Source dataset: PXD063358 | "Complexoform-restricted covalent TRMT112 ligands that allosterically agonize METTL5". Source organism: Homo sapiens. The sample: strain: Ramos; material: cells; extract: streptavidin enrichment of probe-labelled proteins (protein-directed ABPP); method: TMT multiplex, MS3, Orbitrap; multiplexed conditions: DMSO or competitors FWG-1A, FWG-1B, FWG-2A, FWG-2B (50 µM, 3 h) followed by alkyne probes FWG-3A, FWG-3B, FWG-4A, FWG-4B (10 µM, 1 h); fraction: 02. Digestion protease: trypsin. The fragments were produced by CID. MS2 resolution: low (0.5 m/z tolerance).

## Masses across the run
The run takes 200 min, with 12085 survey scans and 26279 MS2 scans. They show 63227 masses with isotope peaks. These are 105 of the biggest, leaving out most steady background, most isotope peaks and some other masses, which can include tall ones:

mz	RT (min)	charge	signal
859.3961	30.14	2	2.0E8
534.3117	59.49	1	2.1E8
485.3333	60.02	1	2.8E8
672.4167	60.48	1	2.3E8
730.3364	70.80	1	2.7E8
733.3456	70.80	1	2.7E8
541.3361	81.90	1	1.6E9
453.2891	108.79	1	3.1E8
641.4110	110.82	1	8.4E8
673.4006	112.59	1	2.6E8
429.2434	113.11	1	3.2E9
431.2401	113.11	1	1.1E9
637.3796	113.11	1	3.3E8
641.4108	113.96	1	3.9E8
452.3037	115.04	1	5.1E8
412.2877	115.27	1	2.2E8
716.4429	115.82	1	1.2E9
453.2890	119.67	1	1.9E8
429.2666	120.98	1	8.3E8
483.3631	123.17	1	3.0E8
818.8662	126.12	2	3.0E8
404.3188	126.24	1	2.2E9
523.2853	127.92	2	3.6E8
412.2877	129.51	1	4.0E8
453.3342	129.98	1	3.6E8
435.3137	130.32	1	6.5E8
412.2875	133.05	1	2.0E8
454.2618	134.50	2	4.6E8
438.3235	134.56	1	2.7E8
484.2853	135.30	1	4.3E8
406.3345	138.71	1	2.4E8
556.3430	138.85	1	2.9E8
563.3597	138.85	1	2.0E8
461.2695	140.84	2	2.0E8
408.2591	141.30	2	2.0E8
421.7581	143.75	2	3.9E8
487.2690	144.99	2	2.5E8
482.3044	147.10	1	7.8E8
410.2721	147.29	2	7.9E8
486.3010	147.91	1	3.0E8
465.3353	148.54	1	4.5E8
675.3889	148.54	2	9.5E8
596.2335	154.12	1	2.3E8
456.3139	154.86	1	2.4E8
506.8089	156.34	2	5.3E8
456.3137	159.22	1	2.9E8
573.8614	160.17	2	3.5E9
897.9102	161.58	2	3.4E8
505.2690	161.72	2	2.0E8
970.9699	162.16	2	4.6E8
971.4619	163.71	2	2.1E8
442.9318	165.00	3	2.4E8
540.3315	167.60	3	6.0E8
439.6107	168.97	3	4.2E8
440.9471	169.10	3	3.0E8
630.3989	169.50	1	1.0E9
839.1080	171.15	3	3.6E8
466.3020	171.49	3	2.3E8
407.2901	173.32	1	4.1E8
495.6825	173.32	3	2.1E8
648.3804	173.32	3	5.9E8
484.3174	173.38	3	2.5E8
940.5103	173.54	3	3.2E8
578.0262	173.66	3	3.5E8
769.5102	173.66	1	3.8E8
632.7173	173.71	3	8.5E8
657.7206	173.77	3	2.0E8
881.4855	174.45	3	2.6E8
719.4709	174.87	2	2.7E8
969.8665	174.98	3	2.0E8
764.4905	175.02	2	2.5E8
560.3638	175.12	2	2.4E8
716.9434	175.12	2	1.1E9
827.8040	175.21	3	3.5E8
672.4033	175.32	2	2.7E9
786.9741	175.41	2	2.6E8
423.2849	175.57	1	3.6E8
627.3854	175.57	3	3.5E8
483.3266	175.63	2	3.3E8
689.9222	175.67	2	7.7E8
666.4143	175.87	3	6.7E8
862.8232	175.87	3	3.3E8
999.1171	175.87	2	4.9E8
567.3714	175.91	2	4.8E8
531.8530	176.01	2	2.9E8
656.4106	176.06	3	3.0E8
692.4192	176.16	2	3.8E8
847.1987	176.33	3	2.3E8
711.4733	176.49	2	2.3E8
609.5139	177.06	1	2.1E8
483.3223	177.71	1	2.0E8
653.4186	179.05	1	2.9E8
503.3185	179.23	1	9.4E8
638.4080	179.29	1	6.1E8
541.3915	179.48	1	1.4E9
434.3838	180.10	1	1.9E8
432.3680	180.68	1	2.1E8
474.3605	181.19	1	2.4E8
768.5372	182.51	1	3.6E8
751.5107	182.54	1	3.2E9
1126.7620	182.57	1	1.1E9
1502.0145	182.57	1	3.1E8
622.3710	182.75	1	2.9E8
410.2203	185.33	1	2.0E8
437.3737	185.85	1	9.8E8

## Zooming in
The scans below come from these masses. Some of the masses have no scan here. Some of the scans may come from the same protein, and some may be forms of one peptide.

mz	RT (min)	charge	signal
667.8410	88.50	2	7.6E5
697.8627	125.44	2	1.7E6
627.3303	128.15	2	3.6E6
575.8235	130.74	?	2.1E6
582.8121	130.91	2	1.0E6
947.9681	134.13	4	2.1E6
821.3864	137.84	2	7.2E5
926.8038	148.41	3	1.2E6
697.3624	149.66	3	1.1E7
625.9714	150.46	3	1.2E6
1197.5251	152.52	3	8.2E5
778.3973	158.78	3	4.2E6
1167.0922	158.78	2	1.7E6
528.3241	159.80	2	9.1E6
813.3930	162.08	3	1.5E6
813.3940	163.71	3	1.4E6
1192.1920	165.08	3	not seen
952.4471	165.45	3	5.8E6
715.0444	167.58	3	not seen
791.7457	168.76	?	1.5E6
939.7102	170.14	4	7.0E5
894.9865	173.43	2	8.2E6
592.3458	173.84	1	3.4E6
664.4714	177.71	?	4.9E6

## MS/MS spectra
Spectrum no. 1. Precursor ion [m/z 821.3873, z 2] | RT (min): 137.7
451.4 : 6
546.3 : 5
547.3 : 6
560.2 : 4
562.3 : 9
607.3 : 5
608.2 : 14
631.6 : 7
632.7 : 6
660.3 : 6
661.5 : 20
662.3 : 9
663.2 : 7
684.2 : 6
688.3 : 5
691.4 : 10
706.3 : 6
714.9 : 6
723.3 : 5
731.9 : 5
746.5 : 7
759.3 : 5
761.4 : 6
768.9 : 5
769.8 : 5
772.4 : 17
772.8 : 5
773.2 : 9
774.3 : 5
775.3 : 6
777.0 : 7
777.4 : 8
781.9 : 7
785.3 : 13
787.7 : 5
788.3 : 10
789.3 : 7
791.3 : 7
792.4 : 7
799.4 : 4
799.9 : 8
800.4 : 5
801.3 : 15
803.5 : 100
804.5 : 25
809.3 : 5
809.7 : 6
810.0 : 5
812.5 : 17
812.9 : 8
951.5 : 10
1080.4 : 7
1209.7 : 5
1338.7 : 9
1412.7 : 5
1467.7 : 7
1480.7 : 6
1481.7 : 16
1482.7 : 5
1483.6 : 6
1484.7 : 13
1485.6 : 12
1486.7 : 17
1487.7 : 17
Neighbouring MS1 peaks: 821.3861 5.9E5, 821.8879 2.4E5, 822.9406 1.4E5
Fragment matches:
560.2 y5-NH3
562.3 b3
691.4 b4
792.4 b5
812.5 prec-H2O^2
951.5 y8
1080.4 y9
1209.7 b9
1338.7 b10
1467.7 b11
Putative IDs:
1) (tmtpro)-GAEETSWSGEER - high
From: Splicing factor, arginine/serine-rich 19 (SCAF1, Q9H7N4)

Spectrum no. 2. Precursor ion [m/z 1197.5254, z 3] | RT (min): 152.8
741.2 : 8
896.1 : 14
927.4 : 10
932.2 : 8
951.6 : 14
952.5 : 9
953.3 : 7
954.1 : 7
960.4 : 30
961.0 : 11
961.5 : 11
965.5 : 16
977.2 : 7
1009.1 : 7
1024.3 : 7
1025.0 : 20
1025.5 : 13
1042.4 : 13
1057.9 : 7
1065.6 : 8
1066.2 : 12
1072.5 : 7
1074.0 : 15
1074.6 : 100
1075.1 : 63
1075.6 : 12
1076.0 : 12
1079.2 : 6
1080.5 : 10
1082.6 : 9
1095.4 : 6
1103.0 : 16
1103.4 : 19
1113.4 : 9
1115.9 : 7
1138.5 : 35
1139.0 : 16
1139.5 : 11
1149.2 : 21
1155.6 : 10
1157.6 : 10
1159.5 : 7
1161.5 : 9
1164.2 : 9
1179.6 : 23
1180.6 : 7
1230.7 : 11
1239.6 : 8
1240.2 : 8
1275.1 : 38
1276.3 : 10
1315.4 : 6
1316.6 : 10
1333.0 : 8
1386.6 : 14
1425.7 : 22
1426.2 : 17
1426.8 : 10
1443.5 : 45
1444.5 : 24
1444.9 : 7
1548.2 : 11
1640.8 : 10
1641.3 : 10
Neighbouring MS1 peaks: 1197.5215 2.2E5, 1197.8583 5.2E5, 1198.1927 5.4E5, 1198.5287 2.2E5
Fragment matches:
741.2 y6
896.1 b10^2
927.4 y8
951.6 b6
952.5 b6+i
1024.3 y9-H2O
1025.0 b12^2
1042.4 y9
1065.6 b13-H2O^2
1074.6 b13^2
1080.5 b7
1095.4 y10-H2O
1103.4 b14^2
1113.4 y10
1138.5 b15^2
1230.7 b17-H2O^2
1239.6 b17^2
1275.1 b18^2
1315.4 y12
1333.0 b19^2
1386.6 y13
1425.7 b21^2
1443.5 y14
1444.5 y14+i
1548.2 b23^2
1640.8 b25^2
Putative IDs:
1) (tmtpro)-EDM(ox)AALEK(tmtpro)DYEEVGADSADGEDEGEEY - very high
From: Tubulin alpha-1C chain (TUBA1C, Q9BQE3)

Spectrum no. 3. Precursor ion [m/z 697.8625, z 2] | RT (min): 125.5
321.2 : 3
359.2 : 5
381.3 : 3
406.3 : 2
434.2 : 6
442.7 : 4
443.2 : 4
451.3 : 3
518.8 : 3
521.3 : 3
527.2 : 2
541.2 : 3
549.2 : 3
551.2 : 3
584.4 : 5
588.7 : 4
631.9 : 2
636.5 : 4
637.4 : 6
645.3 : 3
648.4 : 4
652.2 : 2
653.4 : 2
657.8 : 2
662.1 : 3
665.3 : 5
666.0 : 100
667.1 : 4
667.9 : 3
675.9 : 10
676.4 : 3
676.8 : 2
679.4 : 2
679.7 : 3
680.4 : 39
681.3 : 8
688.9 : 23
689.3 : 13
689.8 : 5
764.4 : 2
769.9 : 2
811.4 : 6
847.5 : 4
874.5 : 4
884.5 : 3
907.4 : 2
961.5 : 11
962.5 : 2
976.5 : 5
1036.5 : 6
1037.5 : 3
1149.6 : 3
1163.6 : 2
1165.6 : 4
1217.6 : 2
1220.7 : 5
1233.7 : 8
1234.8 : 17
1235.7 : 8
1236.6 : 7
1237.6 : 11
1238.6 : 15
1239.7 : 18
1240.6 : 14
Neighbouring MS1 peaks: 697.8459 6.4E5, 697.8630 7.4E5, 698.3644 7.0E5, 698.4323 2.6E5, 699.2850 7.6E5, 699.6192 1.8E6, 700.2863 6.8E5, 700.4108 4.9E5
Fragment matches:
359.2 y3
406.3 a1
434.2 b1
521.3 b2
688.9 prec-H2O^2
874.5 y8
907.4 b6
961.5 y9
962.5 y9+i
1036.5 b7
1037.5 b7+i
1149.6 b8
1220.7 b9
Putative IDs:
1) (tmtpro)-ESGNSQELAR - high
From: RNA N(6)-adenosine-methyltransferase METTL16 (METTL16, Q86W50)

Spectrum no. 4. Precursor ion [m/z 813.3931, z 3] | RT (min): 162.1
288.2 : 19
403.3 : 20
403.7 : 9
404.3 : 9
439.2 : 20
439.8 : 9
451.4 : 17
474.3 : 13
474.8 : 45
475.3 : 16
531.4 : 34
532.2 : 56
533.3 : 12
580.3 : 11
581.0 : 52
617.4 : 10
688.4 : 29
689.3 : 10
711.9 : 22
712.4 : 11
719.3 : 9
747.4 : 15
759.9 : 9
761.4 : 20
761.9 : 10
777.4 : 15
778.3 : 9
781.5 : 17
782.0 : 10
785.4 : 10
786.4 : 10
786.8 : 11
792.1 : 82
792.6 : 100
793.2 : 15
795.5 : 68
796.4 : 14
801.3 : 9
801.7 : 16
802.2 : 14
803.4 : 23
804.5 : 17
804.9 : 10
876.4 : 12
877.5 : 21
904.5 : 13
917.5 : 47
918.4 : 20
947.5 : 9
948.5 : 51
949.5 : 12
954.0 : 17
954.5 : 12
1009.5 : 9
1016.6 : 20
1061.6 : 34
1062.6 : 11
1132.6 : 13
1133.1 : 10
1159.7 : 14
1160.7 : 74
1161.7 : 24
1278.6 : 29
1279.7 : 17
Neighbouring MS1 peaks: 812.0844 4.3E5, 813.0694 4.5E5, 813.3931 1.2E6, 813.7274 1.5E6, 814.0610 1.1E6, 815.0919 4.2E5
Fragment matches:
288.2 y2
403.3 y3
474.8 b6^2
531.4 b2-H2O or b7^2
532.2 y4
533.3 y4+i
581.0 b8^2
688.4 y6
711.9 b10^2
761.4 b11^2
781.5 y14^2
785.4 y7-H2O
803.4 y7
877.5 b5
904.5 b14^2
917.5 y8
918.4 y8+i
948.5 b6
949.5 b6+i
954.0 b15^2
1016.6 y9
1061.6 b7
1062.6 b7+i
1132.6 b18^2
1160.7 b8
1161.7 b8+i
1278.6 y11
1279.7 y11+i
Putative IDs:
1) (tmtpro)-DQ(deam)QEAALVDM(ox)VNDGVEDLR - low
2) (tmtpro)-DQQ(deam)EAALVDM(ox)VNDGVEDLR - low
The site of the modification is ambiguous.
From: Glutathione S-transferase P (GSTP1, P09211)

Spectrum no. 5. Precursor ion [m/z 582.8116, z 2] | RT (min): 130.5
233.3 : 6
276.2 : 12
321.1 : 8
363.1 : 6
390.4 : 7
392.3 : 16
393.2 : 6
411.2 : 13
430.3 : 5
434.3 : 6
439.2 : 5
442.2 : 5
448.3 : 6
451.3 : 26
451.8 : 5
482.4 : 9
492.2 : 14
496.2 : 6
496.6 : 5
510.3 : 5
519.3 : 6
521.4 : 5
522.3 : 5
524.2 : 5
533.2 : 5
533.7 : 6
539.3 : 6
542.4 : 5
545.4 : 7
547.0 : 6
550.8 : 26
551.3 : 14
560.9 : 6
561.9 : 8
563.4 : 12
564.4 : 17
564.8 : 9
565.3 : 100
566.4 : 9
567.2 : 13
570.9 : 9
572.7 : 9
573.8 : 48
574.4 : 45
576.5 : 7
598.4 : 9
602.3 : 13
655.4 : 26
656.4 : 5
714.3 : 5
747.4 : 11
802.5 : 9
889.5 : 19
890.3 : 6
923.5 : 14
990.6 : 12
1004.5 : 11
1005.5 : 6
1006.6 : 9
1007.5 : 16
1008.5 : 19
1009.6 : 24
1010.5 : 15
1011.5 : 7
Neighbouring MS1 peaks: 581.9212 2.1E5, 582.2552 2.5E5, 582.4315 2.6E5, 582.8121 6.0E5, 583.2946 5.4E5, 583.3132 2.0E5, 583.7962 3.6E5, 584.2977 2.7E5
Fragment matches:
434.3 b1
545.4 b2-H2O
563.4 b2
573.8 prec-H2O^2
602.3 y5
714.3 y6-NH3
747.4 b4
990.6 b6
Putative IDs:
1) (tmtpro)-EELANER - high
From: Adenosine deaminase 2 (ADA2, Q9NZK5)

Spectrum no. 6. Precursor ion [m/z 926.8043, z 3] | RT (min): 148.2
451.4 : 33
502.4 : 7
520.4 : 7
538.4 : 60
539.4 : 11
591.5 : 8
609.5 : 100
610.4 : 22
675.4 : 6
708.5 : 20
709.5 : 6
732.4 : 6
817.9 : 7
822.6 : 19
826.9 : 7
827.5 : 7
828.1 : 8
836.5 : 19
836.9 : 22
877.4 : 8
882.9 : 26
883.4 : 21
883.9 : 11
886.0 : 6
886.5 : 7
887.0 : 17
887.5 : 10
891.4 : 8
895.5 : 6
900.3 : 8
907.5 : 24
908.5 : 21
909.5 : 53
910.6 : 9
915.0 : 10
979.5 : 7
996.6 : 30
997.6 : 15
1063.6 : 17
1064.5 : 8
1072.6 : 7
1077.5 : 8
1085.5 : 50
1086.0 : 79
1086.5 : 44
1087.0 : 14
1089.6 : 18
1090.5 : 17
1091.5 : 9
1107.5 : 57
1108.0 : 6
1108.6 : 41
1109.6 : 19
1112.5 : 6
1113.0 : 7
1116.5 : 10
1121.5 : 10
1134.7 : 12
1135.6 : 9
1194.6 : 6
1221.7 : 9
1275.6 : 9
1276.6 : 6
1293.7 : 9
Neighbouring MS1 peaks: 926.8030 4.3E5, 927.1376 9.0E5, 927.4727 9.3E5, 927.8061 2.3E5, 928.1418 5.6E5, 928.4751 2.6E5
Fragment matches:
451.4 y1
538.4 y2
539.4 y2+i
591.5 y3-H2O
609.5 y3
610.4 y3+i
708.5 y4
709.5 y4+i
732.4 b15-H2O^2
822.6 y5
836.9 y14^2
882.9 b18-H2O^2
886.0 y15^2
907.5 b9
909.5 y6
910.6 y6+i
996.6 y7
997.6 y7+i
1085.5 b22^2
1089.6 b11-H2O
1107.5 b11
1194.6 b12
1275.6 b13-H2O
1293.7 b13
Putative IDs:
1) M(ox)SGDLSSNVTVSVTSSTISSNVASK(tmtpro) - very high
From: Keratin, type II cytoskeletal 2 epidermal (KRT2, P35908) (or a close relative), a common contaminant

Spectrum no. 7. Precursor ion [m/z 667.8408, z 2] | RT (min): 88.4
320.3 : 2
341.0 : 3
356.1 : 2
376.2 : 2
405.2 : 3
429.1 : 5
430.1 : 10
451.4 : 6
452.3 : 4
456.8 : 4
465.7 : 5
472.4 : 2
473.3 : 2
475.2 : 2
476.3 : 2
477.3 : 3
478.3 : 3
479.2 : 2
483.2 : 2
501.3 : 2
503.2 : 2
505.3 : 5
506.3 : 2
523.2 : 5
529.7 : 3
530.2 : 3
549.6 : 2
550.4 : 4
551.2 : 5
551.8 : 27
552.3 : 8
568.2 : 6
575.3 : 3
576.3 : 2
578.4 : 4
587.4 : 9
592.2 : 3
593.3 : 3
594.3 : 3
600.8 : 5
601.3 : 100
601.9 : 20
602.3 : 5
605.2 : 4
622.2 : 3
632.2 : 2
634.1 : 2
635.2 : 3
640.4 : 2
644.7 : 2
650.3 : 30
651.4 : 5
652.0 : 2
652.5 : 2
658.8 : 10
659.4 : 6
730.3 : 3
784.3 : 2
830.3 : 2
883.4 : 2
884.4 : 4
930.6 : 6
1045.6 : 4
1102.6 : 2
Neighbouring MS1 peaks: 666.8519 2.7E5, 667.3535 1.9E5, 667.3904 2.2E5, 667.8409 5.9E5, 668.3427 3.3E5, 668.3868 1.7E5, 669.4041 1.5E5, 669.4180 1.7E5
Fragment matches:
376.2 b1
405.2 y4
477.3 a2
505.3 b2
587.4 y6-H2O
605.2 y6
658.8 prec-H2O^2
730.3 b4
830.3 y8
930.6 b6
1045.6 b7
1102.6 b8
Putative IDs:
1) (tmtpro)-AEPQSLDGVD - high
From: Glutamine-dependent NAD(+) synthetase (NADSYN1, Q6IA69)

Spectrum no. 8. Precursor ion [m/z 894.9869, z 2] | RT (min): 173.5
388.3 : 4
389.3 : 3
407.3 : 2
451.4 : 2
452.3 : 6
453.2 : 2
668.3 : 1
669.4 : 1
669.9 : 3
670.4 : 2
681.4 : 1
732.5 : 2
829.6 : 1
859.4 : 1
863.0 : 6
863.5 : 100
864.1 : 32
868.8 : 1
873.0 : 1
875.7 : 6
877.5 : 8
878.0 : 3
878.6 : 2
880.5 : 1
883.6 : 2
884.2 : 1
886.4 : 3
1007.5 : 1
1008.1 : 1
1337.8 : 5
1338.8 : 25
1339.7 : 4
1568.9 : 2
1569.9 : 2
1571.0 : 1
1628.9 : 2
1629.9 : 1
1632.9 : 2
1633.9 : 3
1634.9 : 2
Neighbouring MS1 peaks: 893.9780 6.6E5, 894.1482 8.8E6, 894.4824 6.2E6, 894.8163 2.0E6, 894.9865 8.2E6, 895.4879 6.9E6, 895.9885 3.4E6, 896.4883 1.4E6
Fragment matches:
452.3 b1
453.2 b1+i
681.4 y5
1337.8 y11
Putative IDs:
1) (tmtpro)-M(ox)PPYTVVYFPVR - low
From: Glutathione S-transferase P (GSTP1, P09211), if the peptide is right

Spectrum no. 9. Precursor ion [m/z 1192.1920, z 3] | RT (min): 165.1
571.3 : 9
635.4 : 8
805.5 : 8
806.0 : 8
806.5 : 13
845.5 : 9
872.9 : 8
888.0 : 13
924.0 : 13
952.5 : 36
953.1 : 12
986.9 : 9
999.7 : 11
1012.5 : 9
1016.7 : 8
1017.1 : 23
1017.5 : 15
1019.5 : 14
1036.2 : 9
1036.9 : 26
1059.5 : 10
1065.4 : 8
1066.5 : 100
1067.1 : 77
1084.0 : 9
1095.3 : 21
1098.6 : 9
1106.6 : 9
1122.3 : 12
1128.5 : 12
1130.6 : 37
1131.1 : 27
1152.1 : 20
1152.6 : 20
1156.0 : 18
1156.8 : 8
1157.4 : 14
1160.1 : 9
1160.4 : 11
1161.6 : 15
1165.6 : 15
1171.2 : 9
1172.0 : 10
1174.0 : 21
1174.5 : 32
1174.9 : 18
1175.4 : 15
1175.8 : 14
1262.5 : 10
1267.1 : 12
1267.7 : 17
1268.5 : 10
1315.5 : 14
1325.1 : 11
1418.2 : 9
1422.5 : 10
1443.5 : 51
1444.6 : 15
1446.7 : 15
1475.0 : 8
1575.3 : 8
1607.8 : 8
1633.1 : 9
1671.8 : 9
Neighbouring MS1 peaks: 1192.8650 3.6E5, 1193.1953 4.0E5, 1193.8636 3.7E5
Compared with scan 2, this peptide measures about 16.00 Da lighter. The peaks in common include scan 2's y12 and y14. Moved by the same mass, divided by the ion's charge: that scan's b10^2 to 888.0, b12^2 to 1017.1, b13^2 to 1066.5, b14^2 to 1095.3, b15^2 to 1130.6.
Fragment matches:
806.5 b9^2
888.0 b10^2
952.5 b11^2
1017.1 b12^2
1066.5 b13^2
1095.3 b14^2
1130.6 b15^2
1267.1 b18^2
1315.5 y12
1325.1 b19^2
1443.5 y14
1444.6 y14+i
1633.1 b25^2
1671.8 y16
Putative IDs:
1) (tmtpro)-EDMAALEK(tmtpro)DYEEVGADSADGEDEGEEY - high
From: Tubulin alpha-1C chain (TUBA1C, Q9BQE3)

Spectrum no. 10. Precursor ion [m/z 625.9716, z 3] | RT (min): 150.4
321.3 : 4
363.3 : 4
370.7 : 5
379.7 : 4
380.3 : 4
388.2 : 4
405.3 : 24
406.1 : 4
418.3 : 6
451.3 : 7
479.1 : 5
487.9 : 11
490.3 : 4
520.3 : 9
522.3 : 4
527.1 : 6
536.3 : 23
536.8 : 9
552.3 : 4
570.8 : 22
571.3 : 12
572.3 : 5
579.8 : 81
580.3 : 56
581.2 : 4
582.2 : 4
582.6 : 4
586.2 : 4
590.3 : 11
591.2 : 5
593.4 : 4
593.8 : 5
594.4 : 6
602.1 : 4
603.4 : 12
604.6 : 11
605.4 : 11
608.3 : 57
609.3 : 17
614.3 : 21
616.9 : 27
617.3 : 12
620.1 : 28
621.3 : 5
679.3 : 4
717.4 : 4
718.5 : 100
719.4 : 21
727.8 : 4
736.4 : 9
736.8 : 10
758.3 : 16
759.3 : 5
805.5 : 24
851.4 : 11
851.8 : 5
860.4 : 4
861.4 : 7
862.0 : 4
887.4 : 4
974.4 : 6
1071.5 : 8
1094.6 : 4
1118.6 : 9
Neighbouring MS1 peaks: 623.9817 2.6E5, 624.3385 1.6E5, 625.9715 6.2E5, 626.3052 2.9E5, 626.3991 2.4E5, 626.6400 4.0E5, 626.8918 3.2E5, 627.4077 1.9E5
Fragment matches:
379.7 y6^2
388.2 y3-NH3
405.3 y3
406.1 y3+i
487.9 y8^2
490.3 b2
520.3 y4
536.3 y9^2
570.8 y10-H2O^2
579.8 y10^2
603.4 b3
718.5 b4
719.4 b4+i
736.8 b11^2
758.3 y6
759.3 y6+i
805.5 b5
851.4 b13^2
887.4 y7
974.4 y8
1071.5 y9
1118.6 b8
Putative IDs:
1) (tmtpro)-QGLDSPSEHTDTER - very high
From: POU domain, class 2, transcription factor 2 (POU2F2, P09086)

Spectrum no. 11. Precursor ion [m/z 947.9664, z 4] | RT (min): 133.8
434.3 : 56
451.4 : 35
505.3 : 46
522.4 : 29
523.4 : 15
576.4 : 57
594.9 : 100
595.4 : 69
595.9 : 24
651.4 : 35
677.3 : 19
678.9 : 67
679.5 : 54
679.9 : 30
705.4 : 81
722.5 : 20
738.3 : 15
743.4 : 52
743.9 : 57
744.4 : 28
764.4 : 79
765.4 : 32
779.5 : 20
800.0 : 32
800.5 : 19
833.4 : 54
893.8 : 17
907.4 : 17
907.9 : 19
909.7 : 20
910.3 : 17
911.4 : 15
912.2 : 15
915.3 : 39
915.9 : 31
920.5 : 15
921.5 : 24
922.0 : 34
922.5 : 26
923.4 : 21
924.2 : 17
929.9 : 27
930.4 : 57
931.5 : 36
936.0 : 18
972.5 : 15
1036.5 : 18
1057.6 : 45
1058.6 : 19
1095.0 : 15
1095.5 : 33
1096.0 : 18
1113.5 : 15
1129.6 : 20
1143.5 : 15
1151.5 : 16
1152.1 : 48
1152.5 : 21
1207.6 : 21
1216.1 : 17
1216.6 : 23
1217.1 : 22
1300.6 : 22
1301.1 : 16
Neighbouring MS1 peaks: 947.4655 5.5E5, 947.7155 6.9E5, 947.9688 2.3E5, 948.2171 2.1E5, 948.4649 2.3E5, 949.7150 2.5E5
Fragment matches:
451.4 y1
743.9 y11^2
764.4 y4
765.4 y4+i
1095.5 b14^2
1152.1 b15^2
Putative IDs:
1) (tmtpro)-QEK(tmtpro)ESSM(ox)GDPM(ox)EEALALC(cam)SGSFPTDK(tmtpro) - moderate
From: Claspin (CLSPN, Q9HAW4), if the peptide is right

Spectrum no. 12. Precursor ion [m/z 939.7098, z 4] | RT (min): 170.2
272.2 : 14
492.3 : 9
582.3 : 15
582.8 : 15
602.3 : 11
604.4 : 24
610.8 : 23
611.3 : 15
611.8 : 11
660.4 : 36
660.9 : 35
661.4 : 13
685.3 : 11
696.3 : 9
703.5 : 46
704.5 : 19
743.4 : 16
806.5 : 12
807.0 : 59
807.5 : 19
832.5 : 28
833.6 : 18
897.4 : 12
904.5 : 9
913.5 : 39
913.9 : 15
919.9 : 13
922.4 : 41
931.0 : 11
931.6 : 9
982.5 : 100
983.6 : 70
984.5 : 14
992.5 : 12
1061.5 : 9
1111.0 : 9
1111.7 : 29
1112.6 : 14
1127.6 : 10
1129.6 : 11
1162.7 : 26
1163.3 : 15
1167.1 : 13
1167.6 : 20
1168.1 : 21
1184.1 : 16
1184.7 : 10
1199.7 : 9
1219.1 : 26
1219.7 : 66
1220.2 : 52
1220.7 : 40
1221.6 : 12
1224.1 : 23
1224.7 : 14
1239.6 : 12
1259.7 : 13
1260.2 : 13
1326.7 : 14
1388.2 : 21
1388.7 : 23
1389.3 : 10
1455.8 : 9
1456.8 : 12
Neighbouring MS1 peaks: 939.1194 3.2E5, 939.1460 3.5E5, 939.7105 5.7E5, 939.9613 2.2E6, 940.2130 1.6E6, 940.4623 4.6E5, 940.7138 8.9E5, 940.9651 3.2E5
Fragment matches:
272.2 y2
604.4 b3
660.4 b10^2
703.5 b4
704.5 b4+i
743.4 y6
832.5 b5
833.6 b5+i
982.5 y9
983.6 y9+i
992.5 b6
1111.7 y10
1112.6 y10+i
1167.1 b19^2
1219.1 y22^2
1224.1 b20^2
1239.6 y11
Putative IDs:
1) (tmtpro)-EGIVEC(cam)NGGVAEEDEVEVILAQEPAADQEVPR - high
From: Eukaryotic translation initiation factor 4E transporter (EIF4ENIF1, Q9NRA8)

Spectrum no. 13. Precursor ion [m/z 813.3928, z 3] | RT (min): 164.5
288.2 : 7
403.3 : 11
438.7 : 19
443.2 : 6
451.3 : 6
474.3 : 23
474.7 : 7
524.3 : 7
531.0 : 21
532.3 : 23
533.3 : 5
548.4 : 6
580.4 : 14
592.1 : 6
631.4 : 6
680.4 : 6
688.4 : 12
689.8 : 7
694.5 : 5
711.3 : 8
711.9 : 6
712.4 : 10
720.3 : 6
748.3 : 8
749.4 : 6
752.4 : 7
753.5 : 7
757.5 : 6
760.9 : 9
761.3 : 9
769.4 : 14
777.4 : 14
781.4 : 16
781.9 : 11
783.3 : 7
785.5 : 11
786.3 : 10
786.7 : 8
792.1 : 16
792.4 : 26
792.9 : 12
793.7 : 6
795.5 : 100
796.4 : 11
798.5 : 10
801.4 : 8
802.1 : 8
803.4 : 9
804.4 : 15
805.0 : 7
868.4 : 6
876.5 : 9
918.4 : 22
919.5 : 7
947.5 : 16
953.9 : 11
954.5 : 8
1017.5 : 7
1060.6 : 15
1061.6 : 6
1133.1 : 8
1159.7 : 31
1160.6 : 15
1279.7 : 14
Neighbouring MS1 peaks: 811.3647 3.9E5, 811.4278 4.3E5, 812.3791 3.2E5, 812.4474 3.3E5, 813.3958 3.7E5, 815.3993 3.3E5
Fragment matches:
288.2 y2
403.3 y3
438.7 b5^2
474.3 b6^2
531.0 b7^2
532.3 y4
533.3 y4+i
548.4 b2
580.4 b8^2
631.4 y5
688.4 y6
689.8 y12^2
711.3 b10^2
761.3 b11^2
781.9 y14^2
785.5 y7-H2O
803.4 y7
876.5 b5
918.4 y8
947.5 b6
953.9 b15^2
1017.5 y9
1060.6 b7
1061.6 b7+i
1159.7 b8
1160.6 b8+i
1279.7 y11
Putative IDs:
1) (tmtpro)-DQQEAALVDM(ox)VN(deam)DGVEDLR - very high
From: Glutathione S-transferase P (GSTP1, P09211)

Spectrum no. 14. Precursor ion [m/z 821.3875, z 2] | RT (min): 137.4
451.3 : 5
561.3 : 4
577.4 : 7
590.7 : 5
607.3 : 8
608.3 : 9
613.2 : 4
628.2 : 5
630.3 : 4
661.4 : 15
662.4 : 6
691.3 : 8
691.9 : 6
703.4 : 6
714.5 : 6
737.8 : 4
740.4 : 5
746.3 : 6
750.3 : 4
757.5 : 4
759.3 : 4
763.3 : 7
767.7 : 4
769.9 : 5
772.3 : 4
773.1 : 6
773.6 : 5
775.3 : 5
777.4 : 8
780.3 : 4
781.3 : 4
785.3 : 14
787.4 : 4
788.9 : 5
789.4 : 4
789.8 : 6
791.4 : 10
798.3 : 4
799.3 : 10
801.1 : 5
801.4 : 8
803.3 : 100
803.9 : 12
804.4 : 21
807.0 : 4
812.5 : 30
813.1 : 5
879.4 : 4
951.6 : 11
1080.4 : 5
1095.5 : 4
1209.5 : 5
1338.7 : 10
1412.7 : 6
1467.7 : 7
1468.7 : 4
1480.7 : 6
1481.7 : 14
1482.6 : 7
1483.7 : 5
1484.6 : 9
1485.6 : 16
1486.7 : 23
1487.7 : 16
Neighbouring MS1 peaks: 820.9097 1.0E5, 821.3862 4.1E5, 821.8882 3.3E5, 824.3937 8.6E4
Same precursor as scan 1 and at about the same time. Shared peaks include scan 1's b4, b10, b11, y8 and y9.
Fragment matches:
577.4 y5
691.3 b4
746.3 y6-NH3
763.3 y6
812.5 prec-H2O^2
879.4 b6
951.6 y8
1080.4 y9
1338.7 b10
1467.7 b11
1468.7 b11+i
Putative IDs:
1) (tmtpro)-GAEETSWSGEER - high
From: Splicing factor, arginine/serine-rich 19 (SCAF1, Q9H7N4)

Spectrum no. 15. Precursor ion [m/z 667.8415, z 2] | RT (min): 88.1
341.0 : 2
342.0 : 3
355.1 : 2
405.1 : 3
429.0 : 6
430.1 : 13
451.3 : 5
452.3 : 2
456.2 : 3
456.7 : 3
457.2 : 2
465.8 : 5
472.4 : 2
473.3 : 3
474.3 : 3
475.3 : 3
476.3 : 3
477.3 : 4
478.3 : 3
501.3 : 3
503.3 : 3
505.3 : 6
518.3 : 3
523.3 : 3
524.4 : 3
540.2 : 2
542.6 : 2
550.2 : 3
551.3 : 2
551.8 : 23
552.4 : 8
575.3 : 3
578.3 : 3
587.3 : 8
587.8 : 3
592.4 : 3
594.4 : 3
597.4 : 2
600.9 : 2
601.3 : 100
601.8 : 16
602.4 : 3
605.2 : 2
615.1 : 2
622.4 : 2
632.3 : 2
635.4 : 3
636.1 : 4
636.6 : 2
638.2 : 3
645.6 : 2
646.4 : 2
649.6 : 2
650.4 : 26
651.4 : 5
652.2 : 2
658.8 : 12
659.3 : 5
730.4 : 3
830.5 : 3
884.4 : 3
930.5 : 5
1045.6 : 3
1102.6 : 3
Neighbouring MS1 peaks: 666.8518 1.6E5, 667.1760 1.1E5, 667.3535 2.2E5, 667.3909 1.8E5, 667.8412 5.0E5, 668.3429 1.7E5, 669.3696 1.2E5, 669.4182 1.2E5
The same precursor as scan 7 and at about the same time. The peaks in common include scan 7's b2, b4, b6, b7, b8, y4 and y8.
Fragment matches:
405.1 y4
477.3 a2
505.3 b2
518.3 y5
587.3 y6-H2O
602.4 b3
658.8 prec-H2O^2
730.4 b4
830.5 y8
930.5 b6
1045.6 b7
1102.6 b8
Putative IDs:
1) (tmtpro)-AEPQSLDGVD - high
From: Glutamine-dependent NAD(+) synthetase (NADSYN1, Q6IA69)

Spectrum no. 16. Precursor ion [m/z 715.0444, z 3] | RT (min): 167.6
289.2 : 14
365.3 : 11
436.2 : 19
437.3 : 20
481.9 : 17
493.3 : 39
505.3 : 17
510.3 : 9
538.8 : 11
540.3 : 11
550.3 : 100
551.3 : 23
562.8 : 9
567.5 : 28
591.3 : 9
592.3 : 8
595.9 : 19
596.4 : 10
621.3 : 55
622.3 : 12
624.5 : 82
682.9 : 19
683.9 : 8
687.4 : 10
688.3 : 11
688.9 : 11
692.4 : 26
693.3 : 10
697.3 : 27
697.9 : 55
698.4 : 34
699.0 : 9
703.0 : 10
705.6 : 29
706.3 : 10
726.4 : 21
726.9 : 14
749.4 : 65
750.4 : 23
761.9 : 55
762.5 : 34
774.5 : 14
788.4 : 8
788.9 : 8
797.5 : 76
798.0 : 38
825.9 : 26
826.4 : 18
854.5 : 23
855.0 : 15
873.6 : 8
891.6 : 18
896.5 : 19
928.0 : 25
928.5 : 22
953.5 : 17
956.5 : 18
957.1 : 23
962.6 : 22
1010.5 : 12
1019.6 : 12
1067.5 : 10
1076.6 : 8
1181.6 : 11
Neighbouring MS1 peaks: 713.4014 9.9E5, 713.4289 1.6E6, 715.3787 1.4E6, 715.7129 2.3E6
Fragment matches:
289.2 y3
436.2 y4
493.3 y5
505.3 b2
550.3 y6
551.3 y6+i
562.8 y14^2
591.3 y15^2
595.9 b11^2
621.3 y7
622.3 y7+i
624.5 b12^2
688.9 b13-H2O^2
692.4 y8
693.3 y8+i
697.9 b13^2
705.6 b4
726.4 b14^2
749.4 y9
750.4 y9+i
761.9 b15^2
774.5 b5-H2O
797.5 b16^2
825.9 b17^2
854.5 b18^2
873.6 b6-H2O
891.6 b6
896.5 y10
928.0 b19^2
953.5 y11
956.5 b20^2
962.6 b7
1010.5 y12
1019.6 b8
1067.5 y13
1076.6 b9
1181.6 y15
Putative IDs:
1) (tmtpro)-SISISVAGGGGGFGAAGGFGGR - very high
From: Keratin, type II cytoskeletal 2 epidermal (KRT2, P35908) (or a close relative), a common contaminant

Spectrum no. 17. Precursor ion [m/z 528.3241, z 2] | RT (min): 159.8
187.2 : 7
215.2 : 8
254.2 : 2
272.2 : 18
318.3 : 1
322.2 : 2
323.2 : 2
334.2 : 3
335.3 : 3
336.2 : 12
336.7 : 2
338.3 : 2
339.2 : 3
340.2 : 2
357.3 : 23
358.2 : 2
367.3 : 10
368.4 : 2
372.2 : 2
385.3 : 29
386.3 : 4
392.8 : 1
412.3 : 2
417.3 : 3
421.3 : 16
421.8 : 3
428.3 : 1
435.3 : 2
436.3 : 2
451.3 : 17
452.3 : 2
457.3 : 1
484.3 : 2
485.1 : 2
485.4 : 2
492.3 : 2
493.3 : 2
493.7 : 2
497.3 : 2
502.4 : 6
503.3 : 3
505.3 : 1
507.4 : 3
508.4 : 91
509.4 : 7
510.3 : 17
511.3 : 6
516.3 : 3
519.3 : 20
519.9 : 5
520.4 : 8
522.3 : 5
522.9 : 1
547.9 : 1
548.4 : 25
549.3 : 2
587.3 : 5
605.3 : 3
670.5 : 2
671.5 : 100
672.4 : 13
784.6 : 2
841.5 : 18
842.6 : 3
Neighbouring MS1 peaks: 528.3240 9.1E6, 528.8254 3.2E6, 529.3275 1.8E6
Fragment matches:
187.2 a2
215.2 b2
254.2 b3-H2O
272.2 b3
357.3 a4
367.3 b4-H2O
368.4 b4-H2O+i
385.3 b4
386.3 b4+i
421.3 y5^2
451.3 y1
452.3 y1+i
508.4 y2
509.4 y2+i
519.3 prec-H2O^2
548.4 b5
549.3 b5+i
587.3 b6-H2O
605.3 b6
671.5 y3
672.4 y3+i
784.6 y4
841.5 y5
842.6 y5+i
Putative IDs:
1) TLGLYGK(tmtpro) - high
From: Glutathione S-transferase P (GSTP1, P09211) (or a close relative)

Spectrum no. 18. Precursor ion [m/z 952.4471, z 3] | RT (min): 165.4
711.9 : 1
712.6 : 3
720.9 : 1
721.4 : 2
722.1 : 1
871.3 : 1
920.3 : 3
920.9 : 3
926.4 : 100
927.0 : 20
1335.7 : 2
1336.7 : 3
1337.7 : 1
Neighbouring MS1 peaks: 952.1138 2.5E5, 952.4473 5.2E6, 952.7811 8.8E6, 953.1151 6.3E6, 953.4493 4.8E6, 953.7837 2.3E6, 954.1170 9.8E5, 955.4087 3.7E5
Fragment matches: no assignments
Putative IDs: unidentified

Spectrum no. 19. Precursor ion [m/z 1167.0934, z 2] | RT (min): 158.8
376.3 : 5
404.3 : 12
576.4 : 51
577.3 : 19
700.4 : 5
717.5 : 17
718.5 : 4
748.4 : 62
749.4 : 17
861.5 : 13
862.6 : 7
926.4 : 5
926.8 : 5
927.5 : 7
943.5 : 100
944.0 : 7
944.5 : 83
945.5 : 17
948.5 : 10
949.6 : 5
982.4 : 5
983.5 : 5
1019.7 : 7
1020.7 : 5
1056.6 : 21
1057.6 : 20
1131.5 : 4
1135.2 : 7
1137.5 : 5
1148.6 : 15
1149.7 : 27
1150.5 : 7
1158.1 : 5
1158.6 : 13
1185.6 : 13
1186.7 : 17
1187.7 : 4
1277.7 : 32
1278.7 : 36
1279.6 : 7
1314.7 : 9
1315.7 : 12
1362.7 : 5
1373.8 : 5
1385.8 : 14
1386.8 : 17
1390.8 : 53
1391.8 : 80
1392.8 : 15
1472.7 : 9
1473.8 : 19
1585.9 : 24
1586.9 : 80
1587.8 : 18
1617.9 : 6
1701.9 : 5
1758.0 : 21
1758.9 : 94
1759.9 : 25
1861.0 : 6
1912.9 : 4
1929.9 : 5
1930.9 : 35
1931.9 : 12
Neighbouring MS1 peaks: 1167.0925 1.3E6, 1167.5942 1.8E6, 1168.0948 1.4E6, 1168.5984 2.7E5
Fragment matches:
376.3 a1
404.3 b1
576.4 b3
577.3 b3+i
700.4 y6-NH3
717.5 y6
718.5 y6+i
748.4 b5
749.4 b5+i
861.5 b6
862.6 b6+i
943.5 y8
948.5 b7
949.6 b7+i
1019.7 b8
1020.7 b8+i
1056.6 y9
1148.6 b9
1158.1 prec-H2O^2
1185.6 y10
1277.7 b10
1314.7 y11
1362.7 a11
1385.8 y12
1390.8 b11
1472.7 y13
1585.9 y14
1758.0 y16
1912.9 y18-NH3
1929.9 y18
Putative IDs:
1) (tmtpro)-VGDGDLSAEEIPENEVSLR - very high
From: Ribosomal RNA processing protein 1 homolog B (RRP1B, Q14684)

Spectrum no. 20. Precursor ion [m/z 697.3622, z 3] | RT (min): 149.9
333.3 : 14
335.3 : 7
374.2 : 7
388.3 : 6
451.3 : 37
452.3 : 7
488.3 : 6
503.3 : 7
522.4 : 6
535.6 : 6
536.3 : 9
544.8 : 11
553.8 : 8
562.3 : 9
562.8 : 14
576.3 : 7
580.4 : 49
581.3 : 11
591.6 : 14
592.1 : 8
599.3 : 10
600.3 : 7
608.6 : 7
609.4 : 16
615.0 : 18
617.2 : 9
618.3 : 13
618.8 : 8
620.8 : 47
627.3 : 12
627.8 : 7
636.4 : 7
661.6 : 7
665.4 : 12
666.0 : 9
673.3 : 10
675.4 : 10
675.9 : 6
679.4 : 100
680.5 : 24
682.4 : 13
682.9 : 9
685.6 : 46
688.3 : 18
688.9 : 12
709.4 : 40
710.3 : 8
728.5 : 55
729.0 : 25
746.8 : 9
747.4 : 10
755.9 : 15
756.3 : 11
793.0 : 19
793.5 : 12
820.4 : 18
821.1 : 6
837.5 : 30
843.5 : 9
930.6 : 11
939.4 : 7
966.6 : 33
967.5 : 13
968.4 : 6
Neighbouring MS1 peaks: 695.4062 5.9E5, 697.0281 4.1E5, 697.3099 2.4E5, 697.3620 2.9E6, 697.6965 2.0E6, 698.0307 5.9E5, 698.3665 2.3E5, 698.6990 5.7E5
Fragment matches:
451.3 y1
452.3 y1+i
488.3 b5-H2O
553.8 b8-H2O^2
562.3 y2-H2O
562.8 b8^2 or y9^3
580.4 y2
581.3 y2+i
617.2 b6-H2O
618.3 b9-H2O^2
620.8 y11^3
627.3 b9^2
682.4 b10-H2O^2
709.4 y3
710.3 y3+i
728.5 y7^2
746.8 b11-H2O^2
755.9 b11^2
793.0 y8^2
820.4 b12^2 or y4-NH3
837.5 y4
843.5 y9^2
930.6 y11^2
966.6 y5
967.5 y5+i
Putative IDs:
1) TESSTEGK(tmtpro)EQEEK(tmtpro) - very high
From: Matrin-3 (MATR3, P43243)

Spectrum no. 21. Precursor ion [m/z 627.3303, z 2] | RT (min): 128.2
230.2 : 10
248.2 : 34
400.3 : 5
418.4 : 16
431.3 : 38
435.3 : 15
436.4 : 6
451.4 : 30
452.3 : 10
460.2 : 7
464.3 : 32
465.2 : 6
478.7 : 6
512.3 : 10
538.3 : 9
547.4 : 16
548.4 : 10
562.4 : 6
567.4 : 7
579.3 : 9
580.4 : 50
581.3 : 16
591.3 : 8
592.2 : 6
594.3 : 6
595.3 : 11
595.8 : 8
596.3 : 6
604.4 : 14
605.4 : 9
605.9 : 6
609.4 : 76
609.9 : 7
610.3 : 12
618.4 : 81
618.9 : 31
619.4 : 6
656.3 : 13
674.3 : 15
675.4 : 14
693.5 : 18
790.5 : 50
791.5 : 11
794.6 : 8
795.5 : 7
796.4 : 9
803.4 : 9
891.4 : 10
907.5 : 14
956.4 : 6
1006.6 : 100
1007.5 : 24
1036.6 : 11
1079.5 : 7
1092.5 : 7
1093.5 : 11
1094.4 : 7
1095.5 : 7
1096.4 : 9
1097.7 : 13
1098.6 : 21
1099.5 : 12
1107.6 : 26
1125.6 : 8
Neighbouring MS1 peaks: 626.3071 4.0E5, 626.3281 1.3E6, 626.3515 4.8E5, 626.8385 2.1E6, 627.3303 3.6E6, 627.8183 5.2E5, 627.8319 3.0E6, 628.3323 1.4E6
Fragment matches:
400.3 b3-H2O
418.4 b3
451.4 y1
452.3 y1+i
547.4 b4
562.4 y2-NH3
579.3 y2
618.4 prec-H2O^2
803.4 b6
Putative IDs:
1) (ac)-MFPEQQK(tmtpro) - high
From: Sorting nexin-10 (SNX10, Q9Y5X0)

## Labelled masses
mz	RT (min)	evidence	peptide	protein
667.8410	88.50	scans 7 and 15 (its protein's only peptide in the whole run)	(tmtpro)-AEPQSLDGVD	NADSYN1 (rests on one peptide)
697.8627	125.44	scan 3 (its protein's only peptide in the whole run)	(tmtpro)-ESGNSQELAR	METTL16 (rests on one peptide)
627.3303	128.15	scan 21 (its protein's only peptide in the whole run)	(ac)-MFPEQQK(tmtpro)	SNX10 (rests on one peptide)
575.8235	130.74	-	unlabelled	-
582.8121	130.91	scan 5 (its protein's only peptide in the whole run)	(tmtpro)-EELANER	ADA2 (rests on one peptide)
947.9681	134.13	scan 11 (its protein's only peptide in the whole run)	(tmtpro)-QEK(tmtpro)ESSM(ox)GDPM(ox)EEALALC(cam)SGSFPTDK(tmtpro) (uncertain)	CLSPN, if the peptide is right (rests on one peptide)
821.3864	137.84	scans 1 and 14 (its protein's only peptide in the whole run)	(tmtpro)-GAEETSWSGEER	SCAF1 (rests on one peptide)
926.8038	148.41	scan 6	M(ox)SGDLSSNVTVSVTSSTISSNVASK(tmtpro)	KRT2 (or a close relative), a contaminant
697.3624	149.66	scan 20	TESSTEGK(tmtpro)EQEEK(tmtpro)	MATR3
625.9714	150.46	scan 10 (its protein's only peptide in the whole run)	(tmtpro)-QGLDSPSEHTDTER	POU2F2 (rests on one peptide)
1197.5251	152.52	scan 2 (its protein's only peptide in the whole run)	(tmtpro)-EDM(ox)AALEK(tmtpro)DYEEVGADSADGEDEGEEY	TUBA1C (rests on one peptide)
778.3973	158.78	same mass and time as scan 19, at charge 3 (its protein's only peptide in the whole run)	(tmtpro)-VGDGDLSAEEIPENEVSLR	RRP1B (rests on one peptide)
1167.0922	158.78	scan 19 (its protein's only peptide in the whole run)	(tmtpro)-VGDGDLSAEEIPENEVSLR	RRP1B (rests on one peptide)
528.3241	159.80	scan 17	TLGLYGK(tmtpro)	GSTP1 (or a close relative)
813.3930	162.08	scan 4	(tmtpro)-DQ(deam)QEAALVDM(ox)VNDGVEDLR (site uncertain)	GSTP1
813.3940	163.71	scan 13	(tmtpro)-DQQEAALVDM(ox)VN(deam)DGVEDLR	GSTP1
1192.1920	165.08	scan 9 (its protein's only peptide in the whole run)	(tmtpro)-EDMAALEK(tmtpro)DYEEVGADSADGEDEGEEY	TUBA1C (rests on one peptide)
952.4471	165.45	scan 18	unlabelled	-
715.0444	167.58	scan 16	(tmtpro)-SISISVAGGGGGFGAAGGFGGR	KRT2 (or a close relative), a contaminant
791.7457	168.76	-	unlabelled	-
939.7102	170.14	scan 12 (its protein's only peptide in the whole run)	(tmtpro)-EGIVEC(cam)NGGVAEEDEVEVILAQEPAADQEVPR	EIF4ENIF1 (rests on one peptide)
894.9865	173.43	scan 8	(tmtpro)-M(ox)PPYTVVYFPVR (uncertain)	GSTP1, if the peptide is right
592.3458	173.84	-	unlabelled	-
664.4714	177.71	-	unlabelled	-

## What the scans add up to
- Scans 4, 13 and 17: 2 peptides of Glutathione S-transferase P (GSTP1, P09211). These scans cover residues 76-101 of its 210 residues. 1 of the peptides could also come from a close relative. Scan 8 may belong here too.
- Scans 6 and 16: 2 peptides of Keratin, type II cytoskeletal 2 epidermal (KRT2, P35908), a common contaminant. These scans cover residues 71-92 and 491-515 of its 639 residues.